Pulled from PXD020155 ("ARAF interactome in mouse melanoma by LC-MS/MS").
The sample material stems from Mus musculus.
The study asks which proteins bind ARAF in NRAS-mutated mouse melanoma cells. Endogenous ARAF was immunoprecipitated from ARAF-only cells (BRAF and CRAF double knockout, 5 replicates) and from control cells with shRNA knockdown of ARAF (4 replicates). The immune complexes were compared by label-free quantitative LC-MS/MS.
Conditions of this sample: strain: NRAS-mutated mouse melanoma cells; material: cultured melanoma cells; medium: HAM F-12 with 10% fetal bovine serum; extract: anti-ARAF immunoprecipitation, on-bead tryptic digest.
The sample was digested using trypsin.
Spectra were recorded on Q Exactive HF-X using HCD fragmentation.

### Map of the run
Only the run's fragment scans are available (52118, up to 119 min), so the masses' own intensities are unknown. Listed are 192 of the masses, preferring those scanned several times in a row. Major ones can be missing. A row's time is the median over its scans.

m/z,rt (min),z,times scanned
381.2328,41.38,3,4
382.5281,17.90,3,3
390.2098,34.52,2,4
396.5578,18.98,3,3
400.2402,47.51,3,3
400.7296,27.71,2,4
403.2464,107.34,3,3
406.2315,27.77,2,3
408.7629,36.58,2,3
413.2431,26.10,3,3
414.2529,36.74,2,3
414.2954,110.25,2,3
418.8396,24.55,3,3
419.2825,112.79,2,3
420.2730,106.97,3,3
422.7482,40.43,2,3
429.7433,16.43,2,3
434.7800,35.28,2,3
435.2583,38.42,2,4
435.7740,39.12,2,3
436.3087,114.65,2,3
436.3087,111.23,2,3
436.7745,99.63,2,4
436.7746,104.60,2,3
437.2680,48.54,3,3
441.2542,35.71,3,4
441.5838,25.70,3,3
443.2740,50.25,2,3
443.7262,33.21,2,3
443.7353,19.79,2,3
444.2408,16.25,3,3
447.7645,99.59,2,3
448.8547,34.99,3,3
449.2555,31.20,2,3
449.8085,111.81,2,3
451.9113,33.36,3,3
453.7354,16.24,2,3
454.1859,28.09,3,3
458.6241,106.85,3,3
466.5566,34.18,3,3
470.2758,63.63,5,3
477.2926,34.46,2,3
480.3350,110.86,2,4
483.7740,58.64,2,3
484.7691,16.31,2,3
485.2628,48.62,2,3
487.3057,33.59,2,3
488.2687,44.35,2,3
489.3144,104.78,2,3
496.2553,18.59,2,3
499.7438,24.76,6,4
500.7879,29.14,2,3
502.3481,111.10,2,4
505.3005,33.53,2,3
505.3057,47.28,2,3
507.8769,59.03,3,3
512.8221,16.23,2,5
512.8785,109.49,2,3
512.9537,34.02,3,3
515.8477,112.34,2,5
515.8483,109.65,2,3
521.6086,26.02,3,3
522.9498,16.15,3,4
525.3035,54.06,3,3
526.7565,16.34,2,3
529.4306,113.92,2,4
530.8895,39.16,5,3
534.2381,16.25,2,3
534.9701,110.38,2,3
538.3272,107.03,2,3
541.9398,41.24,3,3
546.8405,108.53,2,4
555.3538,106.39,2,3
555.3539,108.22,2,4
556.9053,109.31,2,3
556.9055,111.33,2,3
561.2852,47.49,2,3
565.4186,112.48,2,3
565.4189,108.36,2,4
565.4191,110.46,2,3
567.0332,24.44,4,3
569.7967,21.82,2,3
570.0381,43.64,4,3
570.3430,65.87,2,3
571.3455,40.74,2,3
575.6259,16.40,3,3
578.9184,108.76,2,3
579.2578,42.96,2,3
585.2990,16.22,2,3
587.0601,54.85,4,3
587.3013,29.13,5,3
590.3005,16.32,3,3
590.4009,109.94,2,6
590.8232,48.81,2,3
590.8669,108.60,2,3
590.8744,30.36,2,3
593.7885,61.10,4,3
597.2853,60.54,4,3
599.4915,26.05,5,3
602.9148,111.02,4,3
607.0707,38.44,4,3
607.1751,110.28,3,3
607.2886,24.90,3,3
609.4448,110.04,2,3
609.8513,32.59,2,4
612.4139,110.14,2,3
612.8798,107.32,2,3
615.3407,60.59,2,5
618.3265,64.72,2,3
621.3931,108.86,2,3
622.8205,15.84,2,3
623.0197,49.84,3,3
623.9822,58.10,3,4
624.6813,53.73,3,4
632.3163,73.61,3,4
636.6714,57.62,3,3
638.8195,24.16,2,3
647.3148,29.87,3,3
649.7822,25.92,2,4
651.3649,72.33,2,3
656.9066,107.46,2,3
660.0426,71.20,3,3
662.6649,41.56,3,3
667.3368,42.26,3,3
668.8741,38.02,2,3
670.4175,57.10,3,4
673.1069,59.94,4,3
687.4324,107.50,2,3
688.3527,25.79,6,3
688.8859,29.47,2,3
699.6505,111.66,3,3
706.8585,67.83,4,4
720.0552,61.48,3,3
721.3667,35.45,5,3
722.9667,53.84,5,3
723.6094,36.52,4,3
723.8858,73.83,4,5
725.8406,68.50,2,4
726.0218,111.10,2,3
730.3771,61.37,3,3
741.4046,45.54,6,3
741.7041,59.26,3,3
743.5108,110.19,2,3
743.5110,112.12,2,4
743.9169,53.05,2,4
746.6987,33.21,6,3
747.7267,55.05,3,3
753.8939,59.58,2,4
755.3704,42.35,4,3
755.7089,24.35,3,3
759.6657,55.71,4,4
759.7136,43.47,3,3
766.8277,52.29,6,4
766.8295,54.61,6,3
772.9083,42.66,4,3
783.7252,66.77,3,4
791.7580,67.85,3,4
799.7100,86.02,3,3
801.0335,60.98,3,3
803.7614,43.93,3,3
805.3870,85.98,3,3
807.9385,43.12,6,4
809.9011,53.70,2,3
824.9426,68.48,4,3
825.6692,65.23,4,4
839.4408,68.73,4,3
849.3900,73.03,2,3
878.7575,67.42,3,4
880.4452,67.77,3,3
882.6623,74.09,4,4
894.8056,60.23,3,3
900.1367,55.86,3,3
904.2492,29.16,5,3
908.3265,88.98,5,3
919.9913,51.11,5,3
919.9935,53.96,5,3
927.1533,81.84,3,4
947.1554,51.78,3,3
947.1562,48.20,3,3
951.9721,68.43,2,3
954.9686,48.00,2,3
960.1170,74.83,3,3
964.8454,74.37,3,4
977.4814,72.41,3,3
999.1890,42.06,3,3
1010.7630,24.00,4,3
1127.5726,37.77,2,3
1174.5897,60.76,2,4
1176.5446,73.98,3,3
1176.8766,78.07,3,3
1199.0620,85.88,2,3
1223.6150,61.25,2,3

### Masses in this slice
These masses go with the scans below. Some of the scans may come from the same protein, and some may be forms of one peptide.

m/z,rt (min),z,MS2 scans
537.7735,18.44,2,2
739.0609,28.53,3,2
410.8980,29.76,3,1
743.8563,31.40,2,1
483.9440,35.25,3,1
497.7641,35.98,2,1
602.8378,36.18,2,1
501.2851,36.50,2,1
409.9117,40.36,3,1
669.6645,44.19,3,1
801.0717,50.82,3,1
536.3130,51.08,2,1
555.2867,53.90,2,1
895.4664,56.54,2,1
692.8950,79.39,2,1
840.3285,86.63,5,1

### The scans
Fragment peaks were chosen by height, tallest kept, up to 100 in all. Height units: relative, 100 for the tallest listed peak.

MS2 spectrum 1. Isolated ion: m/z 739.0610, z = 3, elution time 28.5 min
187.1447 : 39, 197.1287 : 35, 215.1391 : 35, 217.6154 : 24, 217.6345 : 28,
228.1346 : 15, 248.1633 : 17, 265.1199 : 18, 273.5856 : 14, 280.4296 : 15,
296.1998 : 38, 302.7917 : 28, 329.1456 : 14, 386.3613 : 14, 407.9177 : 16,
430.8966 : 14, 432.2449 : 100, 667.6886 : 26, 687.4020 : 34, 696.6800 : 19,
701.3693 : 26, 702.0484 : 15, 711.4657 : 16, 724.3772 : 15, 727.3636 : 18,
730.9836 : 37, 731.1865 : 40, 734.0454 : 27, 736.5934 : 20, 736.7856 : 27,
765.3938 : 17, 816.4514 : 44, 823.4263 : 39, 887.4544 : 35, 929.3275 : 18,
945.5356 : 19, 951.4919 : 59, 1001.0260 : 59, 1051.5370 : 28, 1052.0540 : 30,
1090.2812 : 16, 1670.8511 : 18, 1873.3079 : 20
Proposed peptides:
1. ITVQQGRTGNSEKEAALPSTK (confidence 99%)
Explained peaks: 432.2449 y4, 1001.0260 y19²⁺, 951.4919 y18²⁺, 816.4514 y8, 823.4263 y16²⁺, 187.1447 a2, 296.1998 b3-H2O, 887.4544 y17²⁺, 197.1287 b2-H2O, 215.1391 b2, 687.4020 y7, 1051.5370 y20²⁺, 667.6886 y19³⁺, 701.3693 y20³⁺, 1670.8511 b16, 248.1633 y2, 228.1346 internal VQ

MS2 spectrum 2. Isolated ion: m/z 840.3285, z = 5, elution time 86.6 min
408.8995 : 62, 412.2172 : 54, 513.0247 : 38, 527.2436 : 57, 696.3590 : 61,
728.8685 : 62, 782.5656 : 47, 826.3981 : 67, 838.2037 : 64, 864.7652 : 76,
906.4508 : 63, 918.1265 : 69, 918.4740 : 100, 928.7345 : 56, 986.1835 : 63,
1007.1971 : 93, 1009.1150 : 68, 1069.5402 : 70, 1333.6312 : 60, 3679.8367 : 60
Proposed peptides: no confident match

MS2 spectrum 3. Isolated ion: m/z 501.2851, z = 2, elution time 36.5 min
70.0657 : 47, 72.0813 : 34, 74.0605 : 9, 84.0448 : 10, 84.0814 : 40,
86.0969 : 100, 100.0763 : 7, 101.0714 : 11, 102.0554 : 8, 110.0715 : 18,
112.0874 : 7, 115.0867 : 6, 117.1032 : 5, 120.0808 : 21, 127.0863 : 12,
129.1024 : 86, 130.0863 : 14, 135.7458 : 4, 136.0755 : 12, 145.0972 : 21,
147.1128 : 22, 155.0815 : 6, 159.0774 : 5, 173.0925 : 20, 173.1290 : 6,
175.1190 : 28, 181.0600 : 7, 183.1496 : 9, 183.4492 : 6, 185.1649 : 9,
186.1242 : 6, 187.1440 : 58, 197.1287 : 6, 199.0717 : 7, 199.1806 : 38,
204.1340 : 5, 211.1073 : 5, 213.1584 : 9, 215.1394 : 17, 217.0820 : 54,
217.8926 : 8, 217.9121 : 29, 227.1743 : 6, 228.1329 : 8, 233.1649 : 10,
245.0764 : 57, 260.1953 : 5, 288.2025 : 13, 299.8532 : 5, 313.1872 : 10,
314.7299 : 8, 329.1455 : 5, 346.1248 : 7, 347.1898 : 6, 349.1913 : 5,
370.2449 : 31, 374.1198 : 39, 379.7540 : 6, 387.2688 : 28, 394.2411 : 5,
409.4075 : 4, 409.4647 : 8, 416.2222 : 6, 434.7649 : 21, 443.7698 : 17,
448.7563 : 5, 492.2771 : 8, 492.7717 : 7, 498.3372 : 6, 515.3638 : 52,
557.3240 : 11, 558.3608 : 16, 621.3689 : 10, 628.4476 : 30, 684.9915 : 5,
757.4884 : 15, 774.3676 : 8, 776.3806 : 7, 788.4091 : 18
Proposed peptides:
1. DEEIKVLR (confidence 99%)
Explained peaks: 86.0969 imm L/I, 245.0764 b2, 217.0820 a2, 515.3638 y4, 84.0814 imm K-NH3, 374.1198 b3, 72.0813 imm V, 370.2449 y3-NH3, 628.4476 y5, 387.2688 y3, 175.1190 y1, 434.7649 y7-H2O²⁺, 443.7698 y7²⁺, 757.4884 y6, 288.2025 y2, 84.0448 imm E-H2O, 213.1584 internal VL, 185.1649 internal VL-CO, 102.0554 imm E, 492.2771 p-H2O²⁺, 314.7299 y5²⁺, 346.1248 a3, 112.0874 imm R-NH3, 492.7717 p-NH3²⁺, 498.3372 y4-NH3

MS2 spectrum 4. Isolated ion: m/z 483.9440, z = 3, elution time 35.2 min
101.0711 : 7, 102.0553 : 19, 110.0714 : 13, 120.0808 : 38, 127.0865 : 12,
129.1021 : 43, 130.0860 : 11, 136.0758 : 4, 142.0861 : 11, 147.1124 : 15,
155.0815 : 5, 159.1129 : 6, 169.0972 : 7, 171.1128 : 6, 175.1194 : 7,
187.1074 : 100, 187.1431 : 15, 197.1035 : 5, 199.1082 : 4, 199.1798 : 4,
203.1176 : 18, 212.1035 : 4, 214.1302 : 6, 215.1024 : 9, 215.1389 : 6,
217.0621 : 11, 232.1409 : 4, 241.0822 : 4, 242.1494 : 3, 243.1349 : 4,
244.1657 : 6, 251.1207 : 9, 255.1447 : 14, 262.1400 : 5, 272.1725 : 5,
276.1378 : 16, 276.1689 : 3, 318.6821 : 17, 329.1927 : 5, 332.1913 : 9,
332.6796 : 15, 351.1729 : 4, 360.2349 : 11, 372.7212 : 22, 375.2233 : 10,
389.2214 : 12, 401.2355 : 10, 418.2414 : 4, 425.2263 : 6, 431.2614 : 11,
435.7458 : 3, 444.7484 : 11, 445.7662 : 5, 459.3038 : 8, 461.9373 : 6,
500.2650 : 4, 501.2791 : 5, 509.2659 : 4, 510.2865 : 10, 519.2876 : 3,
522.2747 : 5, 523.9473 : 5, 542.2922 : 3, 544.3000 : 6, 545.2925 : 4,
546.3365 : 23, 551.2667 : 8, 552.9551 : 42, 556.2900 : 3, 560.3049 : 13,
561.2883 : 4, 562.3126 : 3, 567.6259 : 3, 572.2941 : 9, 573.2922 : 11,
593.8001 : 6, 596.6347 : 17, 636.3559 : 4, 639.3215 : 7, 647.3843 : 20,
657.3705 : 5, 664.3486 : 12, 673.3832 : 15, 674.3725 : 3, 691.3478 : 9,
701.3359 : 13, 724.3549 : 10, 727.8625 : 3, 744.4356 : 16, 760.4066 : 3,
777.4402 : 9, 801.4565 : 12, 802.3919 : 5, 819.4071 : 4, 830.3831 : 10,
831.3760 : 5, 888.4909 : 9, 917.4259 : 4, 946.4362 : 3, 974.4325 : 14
Proposed peptides:
1. HREQLLIEVGQK (confidence 99%)
Explained peaks: 129.1021 y1-H2O, 102.0553 imm E, 276.1378 b4²⁺, 673.3832 y6, 332.6796 b5²⁺, 147.1124 y1, 560.3049 y5, 110.0714 imm H, 664.3486 b5, 389.2214 b6²⁺, 130.0860 y1-NH3, 431.2614 y4, 510.2865 b8²⁺, 332.1913 y3, 777.4402 b6, 551.2667 b4, 101.0711 imm Q, 501.2791 b8-H2O²⁺, 445.7662 b7²⁺, 636.3559 a5, 542.2922 y5-H2O, 760.4066 b6-NH3
Probably co-isolated: DVGRPNFEESGPTSVGRK [z=4] - 215.1024 b2, 360.2349 y3, 459.3038 y4, 546.3365 y5, 639.3215 b6, 647.3843 y6, 744.4356 y7, 801.4565 y8, 888.4909 y9

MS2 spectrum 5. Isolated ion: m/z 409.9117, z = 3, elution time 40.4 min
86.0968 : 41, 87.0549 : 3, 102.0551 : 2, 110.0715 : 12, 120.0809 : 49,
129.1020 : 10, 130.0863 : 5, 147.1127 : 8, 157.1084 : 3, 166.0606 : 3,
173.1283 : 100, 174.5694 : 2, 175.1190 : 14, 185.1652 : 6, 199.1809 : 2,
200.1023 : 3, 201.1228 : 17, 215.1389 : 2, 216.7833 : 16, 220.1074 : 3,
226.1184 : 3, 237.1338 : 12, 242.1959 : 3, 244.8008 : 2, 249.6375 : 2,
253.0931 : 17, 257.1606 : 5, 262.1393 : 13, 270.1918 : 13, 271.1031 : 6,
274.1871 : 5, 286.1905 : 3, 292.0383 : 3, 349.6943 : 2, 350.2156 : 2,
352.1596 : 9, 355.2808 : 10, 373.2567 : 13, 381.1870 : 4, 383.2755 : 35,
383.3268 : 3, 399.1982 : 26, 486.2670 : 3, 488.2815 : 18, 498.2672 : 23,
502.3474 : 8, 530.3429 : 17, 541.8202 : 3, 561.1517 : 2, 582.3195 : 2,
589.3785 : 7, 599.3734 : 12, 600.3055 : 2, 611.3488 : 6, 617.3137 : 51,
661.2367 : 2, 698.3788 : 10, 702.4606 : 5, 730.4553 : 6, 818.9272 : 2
Proposed peptides:
1. RILFSIVHDK (confidence 99%)
Explained peaks: 173.1283 internal SI-CO, 120.0809 imm F, 86.0968 imm L/I, 383.2755 b3, 399.1982 y3, 498.2672 y4, 201.1228 internal SI, 530.3429 b4, 253.0931 internal HD, 270.1918 b2, 262.1393 y2, 110.0715 imm H, 237.1338 internal VH, 129.1020 y1-H2O, 698.3788 y6, 355.2808 a3, 352.1596 internal VHD, 502.3474 a4, 147.1127 y1, 730.4553 b6, 611.3488 y5, 130.0863 y1-NH3, 257.1606 b4-NH3²⁺, 702.4606 a6, 381.1870 y3-H2O, 242.1959 a2, 200.1023 y3²⁺, 249.6375 y4²⁺, 350.2156 internal IVH, 349.6943 y6²⁺

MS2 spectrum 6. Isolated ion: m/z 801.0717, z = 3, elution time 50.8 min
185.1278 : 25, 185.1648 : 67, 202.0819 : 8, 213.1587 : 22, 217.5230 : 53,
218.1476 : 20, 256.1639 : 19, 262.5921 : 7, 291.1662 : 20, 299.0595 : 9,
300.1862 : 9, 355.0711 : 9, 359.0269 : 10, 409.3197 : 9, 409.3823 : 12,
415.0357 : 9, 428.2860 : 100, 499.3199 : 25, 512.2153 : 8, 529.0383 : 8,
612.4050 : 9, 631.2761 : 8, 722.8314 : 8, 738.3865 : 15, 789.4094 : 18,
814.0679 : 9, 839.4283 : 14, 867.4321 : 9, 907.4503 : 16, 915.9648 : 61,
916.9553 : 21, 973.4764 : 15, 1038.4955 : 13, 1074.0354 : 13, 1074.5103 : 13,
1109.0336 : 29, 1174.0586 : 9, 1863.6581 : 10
Proposed peptides:
1. AIAAEDPSLDFRNNPTKEDLGK (confidence 60%)
Explained peaks: 915.9648 y16²⁺, 1109.0336 y20²⁺, 185.1278 b2, 256.1639 b3, 907.4503 y16-NH3²⁺, 973.4764 y17²⁺, 867.4321 y15²⁺, 300.1862 y3-NH3

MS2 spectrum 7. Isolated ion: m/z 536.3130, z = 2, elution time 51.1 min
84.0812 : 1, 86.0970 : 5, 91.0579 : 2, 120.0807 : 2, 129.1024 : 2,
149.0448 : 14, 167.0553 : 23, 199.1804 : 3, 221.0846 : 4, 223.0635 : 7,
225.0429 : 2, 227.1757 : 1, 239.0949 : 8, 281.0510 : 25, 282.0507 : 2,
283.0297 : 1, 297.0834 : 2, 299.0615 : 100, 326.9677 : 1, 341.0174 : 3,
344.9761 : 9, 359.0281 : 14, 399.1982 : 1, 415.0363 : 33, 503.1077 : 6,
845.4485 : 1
Proposed peptides:
1. ILFSIVHDK (confidence 90%)
Explained peaks: 86.0970 imm L/I, 199.1804 a2, 129.1024 y1-H2O, 120.0807 imm F, 227.1757 b2, 845.4485 y7, 399.1982 y3, 84.0812 imm K-NH3

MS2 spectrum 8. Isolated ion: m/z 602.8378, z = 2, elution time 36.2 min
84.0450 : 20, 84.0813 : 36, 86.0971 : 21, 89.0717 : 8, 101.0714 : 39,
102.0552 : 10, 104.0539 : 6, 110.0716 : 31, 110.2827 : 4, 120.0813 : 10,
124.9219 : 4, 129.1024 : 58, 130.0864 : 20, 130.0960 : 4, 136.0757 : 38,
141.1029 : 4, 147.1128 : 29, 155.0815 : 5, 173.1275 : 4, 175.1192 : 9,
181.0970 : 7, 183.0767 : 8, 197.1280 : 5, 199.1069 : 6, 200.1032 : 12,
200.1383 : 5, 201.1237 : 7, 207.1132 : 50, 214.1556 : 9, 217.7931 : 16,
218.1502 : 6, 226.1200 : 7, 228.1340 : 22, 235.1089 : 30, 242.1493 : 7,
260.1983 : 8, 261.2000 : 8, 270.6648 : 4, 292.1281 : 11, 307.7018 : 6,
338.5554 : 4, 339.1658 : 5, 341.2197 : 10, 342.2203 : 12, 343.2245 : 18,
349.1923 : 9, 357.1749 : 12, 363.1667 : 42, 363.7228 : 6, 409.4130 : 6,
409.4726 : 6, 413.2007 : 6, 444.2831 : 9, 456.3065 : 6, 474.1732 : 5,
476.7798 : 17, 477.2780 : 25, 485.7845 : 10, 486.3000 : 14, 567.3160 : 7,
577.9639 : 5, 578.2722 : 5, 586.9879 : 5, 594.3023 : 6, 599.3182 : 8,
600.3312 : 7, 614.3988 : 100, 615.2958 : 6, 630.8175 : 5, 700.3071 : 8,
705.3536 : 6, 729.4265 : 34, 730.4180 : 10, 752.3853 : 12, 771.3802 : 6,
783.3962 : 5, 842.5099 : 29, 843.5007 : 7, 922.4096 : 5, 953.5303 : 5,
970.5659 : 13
Proposed peptides:
1. AYQIDPTLRK (confidence 99%)
Explained peaks: 614.3988 y5, 129.1024 y1-H2O, 207.1132 a2, 363.1667 b3, 101.0714 imm Q, 136.0757 imm Y, 84.0813 imm K-NH3, 729.4265 y6, 235.1089 b2, 147.1128 y1, 842.5099 y7, 477.2780 y8-NH3²⁺, 86.0971 imm L/I, 130.0864 y1-NH3, 84.0450 imm Q-NH3, 476.7798 y8-H2O²⁺, 970.5659 y8, 357.1749 internal QID, 292.1281 internal YQ, 485.7845 y8²⁺, 214.1556 internal QI-CO, 181.0970 internal PT-H2O, 567.3160 y9²⁺, 242.1493 internal QI, 199.1069 internal PT, 307.7018 y5²⁺, 953.5303 y8-NH3

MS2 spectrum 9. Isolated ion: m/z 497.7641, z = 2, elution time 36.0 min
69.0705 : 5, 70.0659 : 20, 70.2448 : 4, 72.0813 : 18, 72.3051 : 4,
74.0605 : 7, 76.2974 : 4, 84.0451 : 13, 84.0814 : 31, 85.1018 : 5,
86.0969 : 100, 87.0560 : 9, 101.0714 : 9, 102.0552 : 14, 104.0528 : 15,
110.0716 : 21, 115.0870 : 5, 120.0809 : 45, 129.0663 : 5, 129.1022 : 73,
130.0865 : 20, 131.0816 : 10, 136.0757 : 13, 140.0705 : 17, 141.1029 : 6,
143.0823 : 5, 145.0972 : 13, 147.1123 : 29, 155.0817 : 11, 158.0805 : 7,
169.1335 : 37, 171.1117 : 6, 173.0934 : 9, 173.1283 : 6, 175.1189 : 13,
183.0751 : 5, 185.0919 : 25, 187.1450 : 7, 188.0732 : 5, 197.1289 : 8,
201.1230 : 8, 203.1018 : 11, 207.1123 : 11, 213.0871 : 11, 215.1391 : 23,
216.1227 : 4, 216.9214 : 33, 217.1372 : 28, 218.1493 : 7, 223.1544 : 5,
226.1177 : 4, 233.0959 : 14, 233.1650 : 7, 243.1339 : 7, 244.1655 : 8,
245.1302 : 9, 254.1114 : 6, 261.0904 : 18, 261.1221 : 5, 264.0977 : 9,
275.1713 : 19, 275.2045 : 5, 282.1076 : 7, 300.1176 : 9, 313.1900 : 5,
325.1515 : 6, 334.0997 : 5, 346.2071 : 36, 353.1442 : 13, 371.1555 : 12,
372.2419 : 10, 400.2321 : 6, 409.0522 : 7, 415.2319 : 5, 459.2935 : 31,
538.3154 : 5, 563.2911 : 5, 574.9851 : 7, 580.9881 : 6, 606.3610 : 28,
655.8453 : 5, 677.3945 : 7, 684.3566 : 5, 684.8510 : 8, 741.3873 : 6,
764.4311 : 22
Proposed peptides:
1. ETSAFIAGAK (confidence 99%)
Explained peaks: 86.0969 imm L/I, 129.1022 y1-H2O, 120.0809 imm F, 346.2071 y4, 84.0814 imm K-NH3, 459.2935 y5, 147.1123 y1, 606.3610 y6, 764.4311 y8, 130.0865 y1-NH3, 275.1713 y3, 102.0552 a1, 84.0451 imm E-H2O, 371.1555 b4-H2O, 203.1018 a2, 213.0871 b2-H2O, 300.1176 b3-H2O, 201.1230 y2-NH3, 677.3945 y7, 218.1493 y2, 74.0605 imm T

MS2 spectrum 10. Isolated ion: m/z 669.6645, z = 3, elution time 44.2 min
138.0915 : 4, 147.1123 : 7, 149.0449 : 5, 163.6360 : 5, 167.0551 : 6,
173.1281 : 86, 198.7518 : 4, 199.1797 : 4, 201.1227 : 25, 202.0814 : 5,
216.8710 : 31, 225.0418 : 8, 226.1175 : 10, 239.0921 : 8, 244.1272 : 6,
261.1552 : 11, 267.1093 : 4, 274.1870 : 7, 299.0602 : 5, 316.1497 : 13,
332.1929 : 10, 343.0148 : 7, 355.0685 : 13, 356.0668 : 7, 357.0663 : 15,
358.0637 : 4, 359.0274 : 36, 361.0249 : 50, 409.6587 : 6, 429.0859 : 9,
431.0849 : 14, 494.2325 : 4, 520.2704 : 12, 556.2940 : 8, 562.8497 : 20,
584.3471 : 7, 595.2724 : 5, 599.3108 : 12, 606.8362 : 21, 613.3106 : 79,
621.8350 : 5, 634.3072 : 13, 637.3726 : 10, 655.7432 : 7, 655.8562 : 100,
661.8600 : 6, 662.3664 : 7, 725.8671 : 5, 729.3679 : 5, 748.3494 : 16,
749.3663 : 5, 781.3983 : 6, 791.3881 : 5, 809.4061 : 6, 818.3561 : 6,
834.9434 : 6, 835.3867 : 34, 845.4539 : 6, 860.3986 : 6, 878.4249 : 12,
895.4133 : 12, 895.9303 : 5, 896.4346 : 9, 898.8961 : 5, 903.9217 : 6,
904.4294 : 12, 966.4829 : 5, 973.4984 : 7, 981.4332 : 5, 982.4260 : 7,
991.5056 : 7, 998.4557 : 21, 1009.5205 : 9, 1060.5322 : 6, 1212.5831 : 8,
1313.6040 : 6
Proposed peptides:
1. SLDIQHTTLYSNNSTANK (confidence 99%)
Explained peaks: 173.1281 a2, 835.3867 y8, 201.1227 b2, 998.4557 y9, 748.3494 y7, 634.3072 y6, 316.1497 b3, 878.4249 b8-H2O, 904.4294 y16²⁺ M+1, 520.2704 y5, 895.4133 y16-NH3²⁺, 261.1552 y2, 332.1929 y3, 896.4346 b8, 1009.5205 b9, 1212.5831 y11, 991.5056 b9-H2O, 147.1123 y1, 903.9217 y16²⁺, 818.3561 y8-NH3, 244.1272 y2-NH3, 981.4332 y9-NH3, 494.2325 internal DIQH

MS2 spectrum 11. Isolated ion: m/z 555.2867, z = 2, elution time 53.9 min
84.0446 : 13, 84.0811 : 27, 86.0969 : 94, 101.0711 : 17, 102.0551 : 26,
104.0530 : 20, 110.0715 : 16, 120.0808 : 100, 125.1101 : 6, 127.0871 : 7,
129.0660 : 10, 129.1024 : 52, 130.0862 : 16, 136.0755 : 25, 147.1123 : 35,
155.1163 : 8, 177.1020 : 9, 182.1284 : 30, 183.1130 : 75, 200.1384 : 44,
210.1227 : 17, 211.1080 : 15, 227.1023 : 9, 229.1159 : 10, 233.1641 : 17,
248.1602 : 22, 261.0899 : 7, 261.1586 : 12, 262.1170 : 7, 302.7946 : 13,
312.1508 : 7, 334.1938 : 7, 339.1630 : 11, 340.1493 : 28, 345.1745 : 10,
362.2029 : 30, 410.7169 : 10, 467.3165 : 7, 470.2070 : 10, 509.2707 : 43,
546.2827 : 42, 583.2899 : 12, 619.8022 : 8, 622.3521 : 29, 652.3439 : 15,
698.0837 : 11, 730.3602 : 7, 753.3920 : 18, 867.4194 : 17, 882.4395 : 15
Proposed peptides:
1. QVEMLFNTK (confidence 99%)
Explained peaks: 120.0808 imm F, 86.0969 imm L/I, 129.1024 y1-H2O, 200.1384 a2, 509.2707 y4, 546.2827 p-H2O²⁺, 147.1123 y1, 362.2029 y3, 622.3521 y5, 340.1493 b3-NH3, 84.0811 imm K-NH3, 102.0551 imm E, 248.1602 y2, 104.0530 imm M, 753.3920 y6, 233.1641 internal LF-CO, 210.1227 b2-H2O, 101.0711 a1, 130.0862 y1-NH3, 211.1080 b2-NH3, 882.4395 y7, 84.0446 imm E-H2O, 261.1586 internal LF, 583.2899 b5-H2O, 339.1630 b3-H2O, 470.2070 b4-H2O, 345.1745 y3-NH3, 229.1159 internal VE, 730.3602 b6-H2O, 261.0899 internal EM, 262.1170 internal FN

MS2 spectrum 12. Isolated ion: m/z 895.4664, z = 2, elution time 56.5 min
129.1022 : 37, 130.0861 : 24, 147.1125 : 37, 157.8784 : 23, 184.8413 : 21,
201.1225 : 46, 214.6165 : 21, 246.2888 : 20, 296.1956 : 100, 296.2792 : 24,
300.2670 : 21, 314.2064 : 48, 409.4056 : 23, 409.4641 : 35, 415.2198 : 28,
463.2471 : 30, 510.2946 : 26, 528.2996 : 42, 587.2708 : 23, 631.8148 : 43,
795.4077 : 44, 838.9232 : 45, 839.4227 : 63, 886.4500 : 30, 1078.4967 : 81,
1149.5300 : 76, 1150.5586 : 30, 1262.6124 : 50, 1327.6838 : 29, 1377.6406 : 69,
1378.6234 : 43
Proposed peptides:
1. ISLVDLAGSERADSTGAK (confidence 99%)
Explained peaks: 296.1956 b3-H2O, 1078.4967 y11, 1149.5300 y12, 1377.6406 y14, 839.4227 y17²⁺ M+1, 1262.6124 y13, 314.2064 b3, 201.1225 b2, 838.9232 y17²⁺, 795.4077 y16²⁺, 631.8148 y13²⁺, 528.2996 b5, 147.1125 y1, 129.1022 y1-H2O, 886.4500 p-H2O²⁺, 463.2471 y5, 1327.6838 b13, 510.2946 b5-H2O, 130.0861 y1-NH3

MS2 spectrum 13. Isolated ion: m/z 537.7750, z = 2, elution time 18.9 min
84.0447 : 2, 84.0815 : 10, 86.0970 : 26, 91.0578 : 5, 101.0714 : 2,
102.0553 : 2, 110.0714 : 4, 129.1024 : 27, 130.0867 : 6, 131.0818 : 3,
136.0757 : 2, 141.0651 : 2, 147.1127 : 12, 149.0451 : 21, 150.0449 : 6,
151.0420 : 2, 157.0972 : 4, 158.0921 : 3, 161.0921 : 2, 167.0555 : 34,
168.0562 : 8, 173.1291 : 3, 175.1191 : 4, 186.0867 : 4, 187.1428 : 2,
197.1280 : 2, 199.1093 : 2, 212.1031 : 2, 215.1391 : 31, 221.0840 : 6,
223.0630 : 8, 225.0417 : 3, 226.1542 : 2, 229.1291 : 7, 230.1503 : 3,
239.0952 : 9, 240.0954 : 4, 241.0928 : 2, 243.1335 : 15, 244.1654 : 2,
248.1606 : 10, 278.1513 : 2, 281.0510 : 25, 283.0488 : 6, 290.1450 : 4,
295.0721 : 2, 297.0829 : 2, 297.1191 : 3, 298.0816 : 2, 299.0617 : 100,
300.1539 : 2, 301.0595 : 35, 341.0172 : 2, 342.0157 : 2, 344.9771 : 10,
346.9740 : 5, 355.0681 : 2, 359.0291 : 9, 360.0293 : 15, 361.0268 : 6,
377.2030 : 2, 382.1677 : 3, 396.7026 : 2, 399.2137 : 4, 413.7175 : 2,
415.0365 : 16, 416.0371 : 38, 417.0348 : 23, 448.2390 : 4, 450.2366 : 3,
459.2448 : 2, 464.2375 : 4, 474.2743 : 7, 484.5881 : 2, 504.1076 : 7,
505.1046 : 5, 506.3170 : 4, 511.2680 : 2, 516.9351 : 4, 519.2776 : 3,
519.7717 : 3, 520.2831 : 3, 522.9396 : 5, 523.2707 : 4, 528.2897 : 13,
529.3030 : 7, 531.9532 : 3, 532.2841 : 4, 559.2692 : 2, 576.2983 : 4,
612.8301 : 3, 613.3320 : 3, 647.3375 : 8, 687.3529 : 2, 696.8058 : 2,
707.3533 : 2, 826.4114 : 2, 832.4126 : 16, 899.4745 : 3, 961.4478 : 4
Proposed peptides:
1. LEGQAQAETK (confidence 99%)
Explained peaks: 215.1391 a2, 129.1024 y1-H2O, 86.0970 imm L/I, 832.4126 y8, 243.1335 b2, 147.1127 y1, 84.0815 imm K-NH3, 248.1606 y2, 647.3375 y6, 130.0867 y1-NH3, 448.2390 y4, 961.4478 y9, 576.2983 y5, 230.1503 y2-H2O, 84.0447 imm E-H2O, 559.2692 y5-NH3, 102.0553 imm E, 377.2030 y3, 300.1539 b3, 101.0714 imm Q

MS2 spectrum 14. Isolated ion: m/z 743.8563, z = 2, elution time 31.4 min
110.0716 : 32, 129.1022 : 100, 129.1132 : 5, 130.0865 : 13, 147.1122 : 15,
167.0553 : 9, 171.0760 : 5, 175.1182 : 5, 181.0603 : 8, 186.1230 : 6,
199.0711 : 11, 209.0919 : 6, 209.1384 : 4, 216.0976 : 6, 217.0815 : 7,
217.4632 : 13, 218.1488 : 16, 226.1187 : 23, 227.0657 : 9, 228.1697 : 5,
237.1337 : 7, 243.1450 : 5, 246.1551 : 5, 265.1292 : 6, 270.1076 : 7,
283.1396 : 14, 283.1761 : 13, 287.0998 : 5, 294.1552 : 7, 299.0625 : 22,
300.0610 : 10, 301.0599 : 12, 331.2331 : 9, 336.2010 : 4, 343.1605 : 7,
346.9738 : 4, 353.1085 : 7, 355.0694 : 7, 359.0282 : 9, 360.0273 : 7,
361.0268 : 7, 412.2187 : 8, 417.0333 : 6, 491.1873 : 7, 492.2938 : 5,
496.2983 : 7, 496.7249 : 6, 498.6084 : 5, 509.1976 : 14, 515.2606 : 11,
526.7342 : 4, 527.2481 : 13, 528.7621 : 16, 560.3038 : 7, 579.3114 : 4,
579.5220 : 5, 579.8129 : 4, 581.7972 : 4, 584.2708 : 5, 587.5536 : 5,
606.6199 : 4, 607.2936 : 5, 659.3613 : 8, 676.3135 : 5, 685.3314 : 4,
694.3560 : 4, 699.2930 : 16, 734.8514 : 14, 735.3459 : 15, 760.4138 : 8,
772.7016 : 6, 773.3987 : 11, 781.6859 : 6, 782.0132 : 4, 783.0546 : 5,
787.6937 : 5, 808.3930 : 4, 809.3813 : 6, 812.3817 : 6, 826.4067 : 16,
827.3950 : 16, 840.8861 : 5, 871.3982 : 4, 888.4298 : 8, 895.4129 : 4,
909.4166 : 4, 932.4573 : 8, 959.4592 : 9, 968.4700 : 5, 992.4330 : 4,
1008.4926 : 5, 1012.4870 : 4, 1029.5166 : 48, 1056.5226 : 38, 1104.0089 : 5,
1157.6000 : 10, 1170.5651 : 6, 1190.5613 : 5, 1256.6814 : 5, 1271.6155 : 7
Proposed peptides:
1. QSTNPADNYHLAR (confidence 99%)
Explained peaks: 1056.5226 y9, 110.0716 imm H, 528.7621 y9²⁺, 735.3459 p-NH3²⁺, 283.1396 internal NPA, 734.8514 p-H2O²⁺, 199.0711 b2-NH3, 773.3987 y6, 959.4592 y8, 659.3613 y5, 888.4298 y7, 496.2983 y4, 1271.6155 y11, 1170.5651 y10, 216.0976 b2, 246.1551 y2, 129.1132 imm R, 175.1182 y1, 871.3982 y7-NH3

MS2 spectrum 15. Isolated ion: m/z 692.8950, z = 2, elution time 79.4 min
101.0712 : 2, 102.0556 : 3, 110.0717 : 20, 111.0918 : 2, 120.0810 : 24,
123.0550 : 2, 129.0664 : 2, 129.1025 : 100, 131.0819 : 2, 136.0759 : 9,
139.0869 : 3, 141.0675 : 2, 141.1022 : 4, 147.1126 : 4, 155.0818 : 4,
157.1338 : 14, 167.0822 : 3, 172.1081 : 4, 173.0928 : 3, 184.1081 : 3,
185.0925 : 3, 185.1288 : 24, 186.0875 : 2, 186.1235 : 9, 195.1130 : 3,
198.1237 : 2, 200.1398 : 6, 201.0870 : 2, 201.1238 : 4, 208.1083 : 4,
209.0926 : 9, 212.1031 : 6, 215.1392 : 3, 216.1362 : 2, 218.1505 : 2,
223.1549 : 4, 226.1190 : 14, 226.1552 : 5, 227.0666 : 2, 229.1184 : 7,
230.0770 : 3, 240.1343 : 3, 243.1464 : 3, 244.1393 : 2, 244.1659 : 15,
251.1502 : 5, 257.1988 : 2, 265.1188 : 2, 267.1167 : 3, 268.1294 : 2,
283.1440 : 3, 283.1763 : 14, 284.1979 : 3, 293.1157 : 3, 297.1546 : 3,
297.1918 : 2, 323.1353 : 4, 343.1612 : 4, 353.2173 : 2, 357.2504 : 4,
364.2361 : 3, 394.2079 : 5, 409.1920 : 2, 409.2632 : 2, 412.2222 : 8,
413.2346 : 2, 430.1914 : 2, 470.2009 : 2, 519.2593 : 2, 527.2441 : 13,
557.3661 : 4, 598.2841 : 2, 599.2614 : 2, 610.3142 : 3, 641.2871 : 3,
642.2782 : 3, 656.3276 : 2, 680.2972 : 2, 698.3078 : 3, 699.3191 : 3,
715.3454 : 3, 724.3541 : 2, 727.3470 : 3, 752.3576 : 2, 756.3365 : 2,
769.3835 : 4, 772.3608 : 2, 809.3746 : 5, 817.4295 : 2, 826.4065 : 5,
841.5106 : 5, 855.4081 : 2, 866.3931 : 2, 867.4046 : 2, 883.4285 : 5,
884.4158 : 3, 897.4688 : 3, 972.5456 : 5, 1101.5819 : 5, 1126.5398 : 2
Proposed peptides:
1. ALVEMNGISLLPK (confidence 99%)
Explained peaks: 129.1025 y1-H2O, 185.1288 b2, 244.1659 y2, 157.1338 a2, 226.1552 y2-H2O, 841.5106 y8, 972.5456 y9, 1101.5819 y10, 557.3661 y5, 147.1126 y1, 357.2504 y3, 284.1979 b3, 641.2871 b6-NH3, 364.2361 y7²⁺, 698.3078 b7-NH3, 102.0556 imm E, 715.3454 b7, 413.2346 b4

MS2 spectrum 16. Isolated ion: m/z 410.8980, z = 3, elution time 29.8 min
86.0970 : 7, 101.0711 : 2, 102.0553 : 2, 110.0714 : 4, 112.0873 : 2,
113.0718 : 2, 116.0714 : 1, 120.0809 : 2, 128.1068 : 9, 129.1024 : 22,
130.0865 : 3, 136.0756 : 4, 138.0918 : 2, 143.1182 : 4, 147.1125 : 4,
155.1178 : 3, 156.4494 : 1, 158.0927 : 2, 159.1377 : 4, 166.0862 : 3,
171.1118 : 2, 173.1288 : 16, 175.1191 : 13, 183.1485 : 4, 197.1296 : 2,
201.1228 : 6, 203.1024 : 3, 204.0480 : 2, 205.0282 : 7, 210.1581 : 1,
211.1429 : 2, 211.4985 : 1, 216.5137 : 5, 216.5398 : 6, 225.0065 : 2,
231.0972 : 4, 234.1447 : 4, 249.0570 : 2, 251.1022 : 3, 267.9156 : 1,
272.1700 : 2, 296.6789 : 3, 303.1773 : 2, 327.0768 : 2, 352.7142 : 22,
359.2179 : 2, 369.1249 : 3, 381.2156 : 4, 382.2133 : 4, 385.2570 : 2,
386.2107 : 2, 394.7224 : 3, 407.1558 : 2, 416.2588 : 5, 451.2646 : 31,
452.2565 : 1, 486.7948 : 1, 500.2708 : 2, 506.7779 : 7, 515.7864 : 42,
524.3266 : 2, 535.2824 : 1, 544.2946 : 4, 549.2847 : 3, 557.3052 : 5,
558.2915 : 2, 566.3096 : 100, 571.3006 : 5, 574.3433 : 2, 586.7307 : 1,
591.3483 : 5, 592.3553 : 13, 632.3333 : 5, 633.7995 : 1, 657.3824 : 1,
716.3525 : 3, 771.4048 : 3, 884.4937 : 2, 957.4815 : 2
Proposed peptides:
1. VTELRSELQR (confidence 99%)
Explained peaks: 566.3096 y9²⁺, 515.7864 y8²⁺, 451.2646 y7²⁺, 173.1288 a2, 175.1191 y1, 86.0970 imm L/I, 506.7779 y8-H2O²⁺, 201.1228 b2, 632.3333 y5, 557.3052 y9-H2O²⁺, 416.2588 y3, 231.0972 internal TE, 203.1024 internal TE-CO, 394.7224 y6²⁺, 771.4048 y6-NH3, 112.0873 imm R-NH3, 101.0711 imm Q, 102.0553 imm E, 386.2107 y6-NH3²⁺, 158.0927 y1-NH3, 884.4937 y7-NH3, 303.1773 y2

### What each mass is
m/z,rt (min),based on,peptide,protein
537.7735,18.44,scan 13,LEGQAQAETK,Pes1
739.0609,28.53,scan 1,ITVQQGRTGNSEKEAALPSTK,Fip1l1
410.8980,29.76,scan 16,VTELRSELQR,Hnrnpul2
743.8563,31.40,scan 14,QSTNPADNYHLAR,Taf8
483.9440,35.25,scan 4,HREQLLIEVGQK,Ascc3
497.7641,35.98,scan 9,ETSAFIAGAK,Ascc3
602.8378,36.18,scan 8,AYQIDPTLRK,Ascc3
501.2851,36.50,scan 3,DEEIKVLR,Kif1b
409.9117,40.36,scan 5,RILFSIVHDK,Gtf2ird1
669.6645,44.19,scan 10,SLDIQHTTLYSNNSTANK,Kansl1
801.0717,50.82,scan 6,AIAAEDPSLDFRNNPTKEDLGK (uncertain),"Kansl1, if the peptide is right"
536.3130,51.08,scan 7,ILFSIVHDK,Gtf2ird1
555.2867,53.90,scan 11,QVEMLFNTK,Gtf2ird1
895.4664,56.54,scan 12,ISLVDLAGSERADSTGAK,Kif1b (or a close relative)
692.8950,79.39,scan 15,ALVEMNGISLLPK,Gtf2ird1
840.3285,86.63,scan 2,unknown,-

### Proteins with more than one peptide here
- Scans 3 and 12: 2 peptides of Isoform 3 of Kinesin-like protein KIF1B (Kif1b, Q60575-3). These scans cover residues 244-261 and 841-848 of its 1150 residues. 1 of the peptides could also come from a close relative.
- Scans 4, 8 and 9: 3 peptides of Activating signal cointegrator 1 complex subunit 3 (Ascc3, E9PZJ8). These scans cover residues 415-424 and 940-961 of its 2198 residues.
- Scans 5, 7, 11 and 15: 4 peptides of General transcription factor II-I repeat domain-containing protein 1 (Gtf2ird1, Q9JI57). These scans cover residues 213-225, 325-334 and 568-576 of its 1104 residues.